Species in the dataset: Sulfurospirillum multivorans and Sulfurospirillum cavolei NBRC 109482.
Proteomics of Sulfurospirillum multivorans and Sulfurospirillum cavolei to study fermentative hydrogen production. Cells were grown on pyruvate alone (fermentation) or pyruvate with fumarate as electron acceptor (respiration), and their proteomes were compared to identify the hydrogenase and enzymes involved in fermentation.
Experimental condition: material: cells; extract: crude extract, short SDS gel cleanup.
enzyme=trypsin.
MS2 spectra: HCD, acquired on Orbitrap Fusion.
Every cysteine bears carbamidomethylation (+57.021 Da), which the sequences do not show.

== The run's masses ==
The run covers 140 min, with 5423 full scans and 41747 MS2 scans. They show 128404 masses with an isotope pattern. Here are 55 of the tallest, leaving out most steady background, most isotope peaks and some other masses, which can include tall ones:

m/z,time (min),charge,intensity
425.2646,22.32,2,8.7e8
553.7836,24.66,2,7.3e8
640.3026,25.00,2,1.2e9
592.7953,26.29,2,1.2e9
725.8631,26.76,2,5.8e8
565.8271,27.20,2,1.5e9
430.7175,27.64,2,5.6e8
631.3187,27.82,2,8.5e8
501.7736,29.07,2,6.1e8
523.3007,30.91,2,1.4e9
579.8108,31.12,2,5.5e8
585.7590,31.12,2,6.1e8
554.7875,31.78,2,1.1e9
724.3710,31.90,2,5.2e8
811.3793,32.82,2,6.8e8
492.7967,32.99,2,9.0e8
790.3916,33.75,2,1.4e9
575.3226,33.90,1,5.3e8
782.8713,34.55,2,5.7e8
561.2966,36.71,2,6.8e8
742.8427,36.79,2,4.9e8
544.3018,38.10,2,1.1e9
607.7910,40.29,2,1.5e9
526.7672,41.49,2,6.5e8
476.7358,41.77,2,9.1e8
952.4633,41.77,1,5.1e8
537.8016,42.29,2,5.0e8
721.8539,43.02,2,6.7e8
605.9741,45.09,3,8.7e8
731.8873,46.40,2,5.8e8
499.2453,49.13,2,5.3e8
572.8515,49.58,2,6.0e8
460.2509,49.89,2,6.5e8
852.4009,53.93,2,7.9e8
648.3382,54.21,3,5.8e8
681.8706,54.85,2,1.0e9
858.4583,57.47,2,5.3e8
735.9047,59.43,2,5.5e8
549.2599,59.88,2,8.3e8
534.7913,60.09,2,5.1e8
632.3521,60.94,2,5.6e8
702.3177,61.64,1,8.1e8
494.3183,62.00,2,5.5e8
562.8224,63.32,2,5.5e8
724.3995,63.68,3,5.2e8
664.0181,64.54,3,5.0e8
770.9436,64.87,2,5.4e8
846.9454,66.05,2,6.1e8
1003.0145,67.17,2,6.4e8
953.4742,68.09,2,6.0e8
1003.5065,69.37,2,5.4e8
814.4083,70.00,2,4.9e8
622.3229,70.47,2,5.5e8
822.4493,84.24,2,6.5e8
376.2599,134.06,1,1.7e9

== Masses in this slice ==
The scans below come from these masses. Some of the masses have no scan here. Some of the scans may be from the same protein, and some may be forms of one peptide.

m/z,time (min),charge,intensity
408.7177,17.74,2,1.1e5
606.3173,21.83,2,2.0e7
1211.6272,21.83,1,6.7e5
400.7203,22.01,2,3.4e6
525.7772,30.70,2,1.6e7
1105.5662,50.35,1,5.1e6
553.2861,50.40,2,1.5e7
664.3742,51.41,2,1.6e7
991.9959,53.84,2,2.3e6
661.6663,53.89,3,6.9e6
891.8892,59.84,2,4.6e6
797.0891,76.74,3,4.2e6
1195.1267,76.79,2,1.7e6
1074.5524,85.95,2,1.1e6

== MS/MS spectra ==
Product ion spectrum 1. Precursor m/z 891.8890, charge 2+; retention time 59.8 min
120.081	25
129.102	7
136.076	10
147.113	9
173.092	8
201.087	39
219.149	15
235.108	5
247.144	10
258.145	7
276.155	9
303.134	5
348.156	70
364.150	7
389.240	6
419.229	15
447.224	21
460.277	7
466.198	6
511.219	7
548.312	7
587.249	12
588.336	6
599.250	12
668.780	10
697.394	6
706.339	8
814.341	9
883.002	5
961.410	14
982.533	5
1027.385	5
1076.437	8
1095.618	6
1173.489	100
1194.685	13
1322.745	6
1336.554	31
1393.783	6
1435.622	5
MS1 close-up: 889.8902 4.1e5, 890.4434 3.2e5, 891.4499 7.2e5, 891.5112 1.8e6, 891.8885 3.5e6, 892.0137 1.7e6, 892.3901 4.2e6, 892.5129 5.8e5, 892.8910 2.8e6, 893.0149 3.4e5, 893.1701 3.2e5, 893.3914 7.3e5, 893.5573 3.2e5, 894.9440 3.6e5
Fragment annotation: 147.113: y(1)+ | 276.155: y(2)+ | 599.250: y(4)+ | 814.341: y(6)+ | 961.410: y(7)+ | 1076.437: y(8)+ | 1173.489: y(9)+ | 587.249: y(9)++ | 1336.554: y(10)+ | 668.780: y(10)++ | 1435.622: y(11)+ | 201.087: b(2)+ | 348.156: b(3)+ | 447.224: b(4)+ | 129.102: y(1)-H2O+ | 258.145: y(2)-H2O+ | 173.092: a(2)+ | 419.229: a(4)+ | 219.149: int. FV-CO | 235.108: int. FS | 247.144: int. FV | 120.081: imm F | 136.076: imm Y
ID: AEFVYPDFSQCYEK
P(correct): 99%
Other contenders: none
Source protein: Protease (SMUL_2671, A0AA86AQF8)

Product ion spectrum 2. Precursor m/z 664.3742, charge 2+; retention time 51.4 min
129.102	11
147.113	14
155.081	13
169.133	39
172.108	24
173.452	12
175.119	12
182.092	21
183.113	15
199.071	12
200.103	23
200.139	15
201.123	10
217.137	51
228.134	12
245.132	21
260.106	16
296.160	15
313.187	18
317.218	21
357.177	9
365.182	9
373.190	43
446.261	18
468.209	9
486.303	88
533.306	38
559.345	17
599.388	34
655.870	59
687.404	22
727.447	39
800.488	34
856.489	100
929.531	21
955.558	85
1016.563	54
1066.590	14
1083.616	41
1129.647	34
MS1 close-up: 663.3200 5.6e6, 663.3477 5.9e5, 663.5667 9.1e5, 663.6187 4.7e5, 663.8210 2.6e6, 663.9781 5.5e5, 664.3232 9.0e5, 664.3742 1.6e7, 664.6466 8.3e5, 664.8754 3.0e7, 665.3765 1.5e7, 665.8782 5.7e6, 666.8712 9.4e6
Fragment annotation: 175.119: y(1)+ | 486.303: y(4)+ | 599.388: y(5)+ | 727.447: y(6)+ | 856.489: y(7)+ | 955.558: y(8)+ | 1083.616: y(9)+ | 245.132: b(2)+ | 373.190: b(3)+ | 1066.590: y(9)-NH3+ | 533.306: y(9)-H2O++ | 217.137: a(2)+ | 200.139: int. QV-CO | 228.134: int. QV | 260.106: int. MQ | 357.177: int. QVE
ID: LMQVEQLPITR
P(correct): 99%
Other contenders: none
Source protein: Protease (SMUL_2671, A0AA86AQF8)

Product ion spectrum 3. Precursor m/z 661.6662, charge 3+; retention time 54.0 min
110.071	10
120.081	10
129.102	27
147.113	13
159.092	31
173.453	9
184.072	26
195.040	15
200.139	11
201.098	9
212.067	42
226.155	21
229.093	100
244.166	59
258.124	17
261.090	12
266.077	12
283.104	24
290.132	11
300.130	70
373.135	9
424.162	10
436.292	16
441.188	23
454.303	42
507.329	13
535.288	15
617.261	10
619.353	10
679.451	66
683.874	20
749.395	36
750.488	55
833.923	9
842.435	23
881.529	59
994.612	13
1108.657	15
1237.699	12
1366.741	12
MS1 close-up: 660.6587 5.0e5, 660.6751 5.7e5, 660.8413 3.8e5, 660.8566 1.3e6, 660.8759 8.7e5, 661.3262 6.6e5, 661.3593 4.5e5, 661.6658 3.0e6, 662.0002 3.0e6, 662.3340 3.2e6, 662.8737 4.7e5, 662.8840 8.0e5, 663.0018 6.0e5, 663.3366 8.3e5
Fragment annotation: 147.113: y(1)+ | 244.166: y(2)+ | 454.303: y(4)+ | 679.451: y(6)+ | 750.488: y(7)+ | 881.529: y(8)+ | 994.612: y(9)+ | 1108.657: y(10)+ | 1237.699: y(11)+ | 619.353: y(11)++ | 1366.741: y(12)+ | 683.874: y(12)++ | 749.395: y(13)++ | 842.435: y(14)++ | 229.093: b(2)+ | 300.130: b(3)+ | 129.102: y(1)-H2O+ | 226.155: y(2)-H2O+ | 436.292: y(4)-H2O+ | 833.923: y(14)-NH3++ | 212.067: b(2)-NH3+ | 283.104: b(3)-NH3+ | 201.098: a(2)+ | 258.124: int. AW | 261.090: int. ME | 373.135: int. EEN | 159.092: imm W
ID: NNAWMEENLMAPKPLPK
P(correct): 99%
Other contenders: none
Source protein: Protease (SMUL_2671, A0AA86AQF8)

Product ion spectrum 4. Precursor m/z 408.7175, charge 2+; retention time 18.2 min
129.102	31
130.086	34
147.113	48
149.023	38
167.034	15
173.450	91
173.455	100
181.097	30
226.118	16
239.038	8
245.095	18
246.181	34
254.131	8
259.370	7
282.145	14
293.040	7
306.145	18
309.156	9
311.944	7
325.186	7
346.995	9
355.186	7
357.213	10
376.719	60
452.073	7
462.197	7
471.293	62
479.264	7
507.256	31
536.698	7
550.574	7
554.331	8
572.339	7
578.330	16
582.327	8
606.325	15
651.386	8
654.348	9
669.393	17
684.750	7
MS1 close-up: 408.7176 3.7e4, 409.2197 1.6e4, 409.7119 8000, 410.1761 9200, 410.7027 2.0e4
Fragment annotation: 147.113: y(1)+ | 246.181: y(2)+ | 471.293: y(4)+ | 572.339: y(5)+ | 669.393: y(6)+ | 245.095: b(2)+ | 129.102: y(1)-H2O+ | 130.086: y(1)-NH3+ | 357.213: y(3)-NH3+ | 554.331: y(5)-H2O+ | 651.386: y(6)-H2O+ | 181.097: b(2)-CH4SO+ | 282.145: b(3)-CH4SO+ | 507.256: b(5)-CH4SO+ | 606.325: b(6)-CH4SO+ | 376.719: prec-CH4SO++ | 325.186: int. PQV
ID: M(+15.99)PTPQVK
P(correct): 99%
Other contenders: none
Source protein: Protease (SMUL_2671, A0AA86AQF8)

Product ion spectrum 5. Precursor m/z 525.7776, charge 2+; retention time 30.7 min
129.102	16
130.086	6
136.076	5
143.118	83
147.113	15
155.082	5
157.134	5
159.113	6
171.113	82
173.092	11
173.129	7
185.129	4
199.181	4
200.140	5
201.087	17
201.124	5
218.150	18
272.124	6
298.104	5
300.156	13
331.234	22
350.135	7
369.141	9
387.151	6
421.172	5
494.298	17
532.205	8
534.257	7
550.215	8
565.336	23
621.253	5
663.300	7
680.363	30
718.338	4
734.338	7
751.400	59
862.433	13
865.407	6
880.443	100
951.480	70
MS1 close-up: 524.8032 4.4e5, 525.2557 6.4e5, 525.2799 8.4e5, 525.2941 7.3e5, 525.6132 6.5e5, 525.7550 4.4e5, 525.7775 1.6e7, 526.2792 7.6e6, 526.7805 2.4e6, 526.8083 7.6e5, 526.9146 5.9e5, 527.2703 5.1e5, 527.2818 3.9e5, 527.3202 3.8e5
Fragment annotation: 147.113: y(1)+ | 218.150: y(2)+ | 331.234: y(3)+ | 494.298: y(4)+ | 565.336: y(5)+ | 680.363: y(6)+ | 751.400: y(7)+ | 880.443: y(8)+ | 951.480: y(9)+ | 171.113: b(2)+ | 300.156: b(3)+ | 129.102: y(1)-H2O+ | 130.086: y(1)-NH3+ | 200.140: y(2)-H2O+ | 201.124: y(2)-NH3+ | 862.433: y(8)-H2O+ | 143.118: a(2)+ | 157.134: int. LA-CO | 173.092: int. AE-CO | 185.129: int. LA | 201.087: int. AE | 272.124: int. AEA | 350.135: int. DAY | 387.151: int. AEAD | 421.172: int. ADAY | 136.076: imm Y
ID: VAEADAYLAK
P(correct): 99%
Other contenders: none
Source protein: Protease (SMUL_2671, A0AA86AQF8)

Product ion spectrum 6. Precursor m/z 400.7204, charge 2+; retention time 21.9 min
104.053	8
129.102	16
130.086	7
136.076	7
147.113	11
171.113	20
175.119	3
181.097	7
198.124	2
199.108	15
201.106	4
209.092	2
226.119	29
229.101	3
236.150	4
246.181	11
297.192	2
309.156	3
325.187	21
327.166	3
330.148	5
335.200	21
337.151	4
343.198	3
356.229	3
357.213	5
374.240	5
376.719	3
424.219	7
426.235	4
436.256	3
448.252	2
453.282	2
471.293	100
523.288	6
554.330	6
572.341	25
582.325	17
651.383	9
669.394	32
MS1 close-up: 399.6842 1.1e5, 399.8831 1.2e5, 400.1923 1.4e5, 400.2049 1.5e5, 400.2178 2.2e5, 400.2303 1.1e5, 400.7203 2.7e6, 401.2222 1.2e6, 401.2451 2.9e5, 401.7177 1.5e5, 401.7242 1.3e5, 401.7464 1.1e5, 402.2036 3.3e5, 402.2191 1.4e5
Relative to scan 4, the neutral mass is about 15.99 Da lighter. Shared peaks include scan 4's y(1)+, y(2)+, y(4)+, y(5)+ and y(6)+. Shifted by that mass: scan 4's b(2)+ to 229.101.
Fragment annotation: 147.113: y(1)+ | 246.181: y(2)+ | 374.240: y(3)+ | 471.293: y(4)+ | 236.150: y(4)++ | 572.341: y(5)+ | 669.394: y(6)+ | 335.200: y(6)++ | 229.101: b(2)+ | 330.148: b(3)+ | 129.102: y(1)-H2O+ | 130.086: y(1)-NH3+ | 356.229: y(3)-H2O+ | 357.213: y(3)-NH3+ | 453.282: y(4)-H2O+ | 554.330: y(5)-H2O+ | 651.383: y(6)-H2O+ | 201.106: a(2)+ | 171.113: int. PT-CO | 181.097: int. PT-H2O | 198.124: int. PQ-CO | 199.108: int. PT | 226.119: int. PQ | 309.156: int. TPQ-H2O | 325.187: int. PQV | 327.166: int. TPQ | 424.219: int. PTPQ | 426.235: int. TPQV | 523.288: int. PTPQV | 104.053: imm M
ID: MPTPQVK
P(correct): 99%
Other contenders: none
Source protein: Protease (SMUL_2671, A0AA86AQF8)

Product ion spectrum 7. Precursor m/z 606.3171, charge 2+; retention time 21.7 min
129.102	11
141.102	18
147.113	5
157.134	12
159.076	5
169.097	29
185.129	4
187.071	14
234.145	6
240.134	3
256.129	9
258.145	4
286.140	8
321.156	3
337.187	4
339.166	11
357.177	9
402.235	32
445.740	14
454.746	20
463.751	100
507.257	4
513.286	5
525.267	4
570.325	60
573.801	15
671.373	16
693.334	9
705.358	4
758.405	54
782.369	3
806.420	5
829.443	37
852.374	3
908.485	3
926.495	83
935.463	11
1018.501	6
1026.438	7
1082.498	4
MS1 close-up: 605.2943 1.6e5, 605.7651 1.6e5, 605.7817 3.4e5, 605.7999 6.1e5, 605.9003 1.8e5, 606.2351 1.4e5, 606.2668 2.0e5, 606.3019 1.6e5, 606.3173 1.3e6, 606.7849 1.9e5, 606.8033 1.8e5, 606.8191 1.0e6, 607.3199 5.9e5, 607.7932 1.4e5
Fragment annotation: 147.113: y(1)+ | 234.145: y(2)+ | 402.235: y(4)+ | 570.325: y(6)+ | 671.373: y(7)+ | 758.405: y(8)+ | 829.443: y(9)+ | 926.495: y(10)+ | 463.751: y(10)++ | 513.286: y(11)++ | 187.071: b(2)+ | 286.140: b(3)+ | 129.102: y(1)-H2O+ | 908.485: y(10)-H2O+ | 454.746: y(10)-H2O++ | 159.076: a(2)+ | 258.145: a(3)+ | 141.102: int. PA-CO | 169.097: int. PA | 240.134: int. APA | 256.129: int. PAS | 337.187: int. PAPA | 357.177: int. PAST | 525.267: int. PASTPA
ID: ADVPASTPAPASK
P(correct): 99%
Other contenders: none
Source protein: Protease (SMUL_2671, A0AA86AQF8)

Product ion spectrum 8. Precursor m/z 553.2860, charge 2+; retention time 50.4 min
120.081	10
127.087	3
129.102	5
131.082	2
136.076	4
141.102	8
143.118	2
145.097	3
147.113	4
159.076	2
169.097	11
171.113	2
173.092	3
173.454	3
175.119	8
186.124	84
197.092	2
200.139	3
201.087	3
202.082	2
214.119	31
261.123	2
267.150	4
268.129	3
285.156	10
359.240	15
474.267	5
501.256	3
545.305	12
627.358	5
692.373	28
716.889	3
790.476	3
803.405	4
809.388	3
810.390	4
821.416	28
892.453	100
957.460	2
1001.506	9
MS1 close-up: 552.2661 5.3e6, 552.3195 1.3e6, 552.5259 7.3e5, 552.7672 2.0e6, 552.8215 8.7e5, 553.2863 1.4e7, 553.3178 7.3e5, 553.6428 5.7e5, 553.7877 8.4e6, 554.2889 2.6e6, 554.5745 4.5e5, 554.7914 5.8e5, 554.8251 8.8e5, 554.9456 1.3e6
Fragment annotation: 175.119: y(1)+ | 359.240: y(3)+ | 474.267: y(4)+ | 545.305: y(5)+ | 692.373: y(6)+ | 821.416: y(7)+ | 892.453: y(8)+ | 214.119: b(2)+ | 285.156: b(3)+ | 803.405: y(7)-H2O+ | 197.092: b(2)-NH3+ | 268.129: b(3)-NH3+ | 186.124: a(2)+ | 143.118: int. VA-CO | 171.113: int. VA | 173.092: int. AE-CO | 201.087: int. AE | 120.081: imm F
ID: NVAEFADALR
P(correct): 99%
Other contenders: none
Source protein: Protease (SMUL_2671, A0AA86AQF8)

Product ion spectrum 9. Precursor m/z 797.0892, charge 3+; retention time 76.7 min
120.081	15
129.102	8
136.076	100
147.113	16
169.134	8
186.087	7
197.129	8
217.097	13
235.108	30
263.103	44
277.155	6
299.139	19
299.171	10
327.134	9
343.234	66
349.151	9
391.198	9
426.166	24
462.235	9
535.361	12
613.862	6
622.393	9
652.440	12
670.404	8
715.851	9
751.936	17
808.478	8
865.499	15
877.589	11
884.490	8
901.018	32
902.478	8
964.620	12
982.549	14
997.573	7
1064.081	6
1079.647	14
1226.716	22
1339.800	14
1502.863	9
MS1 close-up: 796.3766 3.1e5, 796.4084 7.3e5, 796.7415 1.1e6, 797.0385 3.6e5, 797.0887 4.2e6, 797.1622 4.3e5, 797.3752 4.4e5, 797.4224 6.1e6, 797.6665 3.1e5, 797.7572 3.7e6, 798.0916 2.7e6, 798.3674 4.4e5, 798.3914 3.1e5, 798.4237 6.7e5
Fragment annotation: 147.113: y(1)+ | 343.234: y(3)+ | 652.440: y(6)+ | 877.589: y(8)+ | 964.620: y(9)+ | 1079.647: y(10)+ | 1226.716: y(11)+ | 613.862: y(11)++ | 1339.800: y(12)+ | 670.404: y(12)++ | 1502.863: y(13)+ | 751.936: y(13)++ | 808.478: y(14)++ | 865.499: y(15)++ | 901.018: y(16)++ | 982.549: y(17)++ | 1064.081: y(18)++ | 263.103: b(2)+ | 426.166: b(3)+ | 129.102: y(1)-H2O+ | 235.108: a(2)+ | 169.134: int. VP-CO | 186.087: int. AN | 197.129: int. VP | 277.155: int. LY | 299.139: int. YY-CO | 299.171: int. ANL | 327.134: int. YY | 349.151: int. YAN | 391.198: int. NLY | 462.235: int. YANL | 535.361: int. PKPLV | 120.081: imm F | 136.076: imm Y
ID: FDYYANLYLFDSPKPLVPVK
P(correct): 99%
Other contenders: none
Source protein: Protease (SMUL_2671, A0AA86AQF8)

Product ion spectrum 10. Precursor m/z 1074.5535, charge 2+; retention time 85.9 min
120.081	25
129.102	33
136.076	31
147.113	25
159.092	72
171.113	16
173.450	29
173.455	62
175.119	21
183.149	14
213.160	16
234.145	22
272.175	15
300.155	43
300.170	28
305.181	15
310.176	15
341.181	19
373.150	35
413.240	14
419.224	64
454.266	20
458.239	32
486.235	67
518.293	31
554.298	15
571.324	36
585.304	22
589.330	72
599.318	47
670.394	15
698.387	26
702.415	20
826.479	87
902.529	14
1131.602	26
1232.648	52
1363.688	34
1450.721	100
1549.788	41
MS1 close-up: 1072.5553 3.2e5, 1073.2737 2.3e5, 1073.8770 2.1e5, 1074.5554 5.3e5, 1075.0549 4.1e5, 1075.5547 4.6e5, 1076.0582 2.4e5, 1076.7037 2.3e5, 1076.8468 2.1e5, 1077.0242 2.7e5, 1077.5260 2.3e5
Fragment annotation: 147.113: y(1)+ | 234.145: y(2)+ | 305.181: y(3)+ | 419.224: y(4)+ | 518.293: y(5)+ | 589.330: y(6)+ | 702.415: y(7)+ | 902.529: y(9)+ | 1131.602: y(11)+ | 1232.648: y(12)+ | 1363.688: y(13)+ | 1450.721: y(14)+ | 1549.788: y(15)+ | 171.113: b(2)+ | 300.155: b(3)+ | 486.235: b(4)+ | 599.318: b(5)+ | 698.387: b(6)+ | 129.102: y(1)-H2O+ | 571.324: y(6)-H2O+ | 458.239: a(4)+ | 670.394: a(6)+ | 213.160: int. LV | 272.175: int. WL-CO | 300.170: int. WL | 373.150: int. GEW | 159.092: imm W
ID: LGEWLVSMTDNSLIAVNASK
P(correct): 99%
Other contenders: none
Source protein: Protease (SMUL_2671, A0AA86AQF8)

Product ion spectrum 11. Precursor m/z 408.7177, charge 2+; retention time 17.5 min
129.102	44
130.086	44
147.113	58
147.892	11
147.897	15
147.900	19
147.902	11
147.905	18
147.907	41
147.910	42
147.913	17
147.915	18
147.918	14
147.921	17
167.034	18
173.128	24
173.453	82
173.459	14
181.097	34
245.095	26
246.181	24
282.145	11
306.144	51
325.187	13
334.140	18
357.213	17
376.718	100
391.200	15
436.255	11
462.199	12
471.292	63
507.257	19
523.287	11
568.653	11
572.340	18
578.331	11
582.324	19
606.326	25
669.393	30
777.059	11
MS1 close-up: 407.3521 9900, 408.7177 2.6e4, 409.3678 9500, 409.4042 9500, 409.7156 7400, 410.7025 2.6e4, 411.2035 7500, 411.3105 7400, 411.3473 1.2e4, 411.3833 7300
The same precursor as scan 4. The peaks in common include scan 4's b(2)+, y(1)+, y(2)+, y(4)+, y(5)+ and y(6)+.
Fragment annotation: 147.113: y(1)+ | 246.181: y(2)+ | 471.292: y(4)+ | 572.340: y(5)+ | 669.393: y(6)+ | 245.095: b(2)+ | 129.102: y(1)-H2O+ | 130.086: y(1)-NH3+ | 357.213: y(3)-NH3+ | 181.097: b(2)-CH4SO+ | 282.145: b(3)-CH4SO+ | 507.257: b(5)-CH4SO+ | 606.326: b(6)-CH4SO+ | 376.718: prec-CH4SO++ | 325.187: int. PQV | 523.287: int. PTPQV
ID: M(+15.99)PTPQVK
P(correct): 99%
Other contenders: none
Source protein: Protease (SMUL_2671, A0AA86AQF8)

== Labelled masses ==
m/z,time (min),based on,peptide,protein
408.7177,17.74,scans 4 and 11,M(+15.99)PTPQVK,Protease (A0AA86AQF8)
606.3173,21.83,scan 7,ADVPASTPAPASK,Protease (A0AA86AQF8)
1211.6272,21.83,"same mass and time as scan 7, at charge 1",ADVPASTPAPASK,Protease (A0AA86AQF8)
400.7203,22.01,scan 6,MPTPQVK,Protease (A0AA86AQF8)
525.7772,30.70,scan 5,VAEADAYLAK,Protease (A0AA86AQF8)
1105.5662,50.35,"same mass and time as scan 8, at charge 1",NVAEFADALR,Protease (A0AA86AQF8)
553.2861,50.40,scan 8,NVAEFADALR,Protease (A0AA86AQF8)
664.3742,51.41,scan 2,LMQVEQLPITR,Protease (A0AA86AQF8)
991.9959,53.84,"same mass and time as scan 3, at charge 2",NNAWMEENLMAPKPLPK,Protease (A0AA86AQF8)
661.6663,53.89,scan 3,NNAWMEENLMAPKPLPK,Protease (A0AA86AQF8)
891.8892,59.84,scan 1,AEFVYPDFSQCYEK,Protease (A0AA86AQF8)
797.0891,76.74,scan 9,FDYYANLYLFDSPKPLVPVK,Protease (A0AA86AQF8)
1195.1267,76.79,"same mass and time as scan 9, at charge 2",FDYYANLYLFDSPKPLVPVK,Protease (A0AA86AQF8)
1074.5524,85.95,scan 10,LGEWLVSMTDNSLIAVNASK,Protease (A0AA86AQF8)

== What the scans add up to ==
- Scans 1, 2, 3, 4, 5, 6, 7, 8, 9, 10 and 11: 9 peptides of Protease (SMUL_2671, A0AA86AQF8). These scans cover residues 18-44, 80-99, 108-127, 226-235, 250-266, 274-280 and 318-338 of its 361 residues.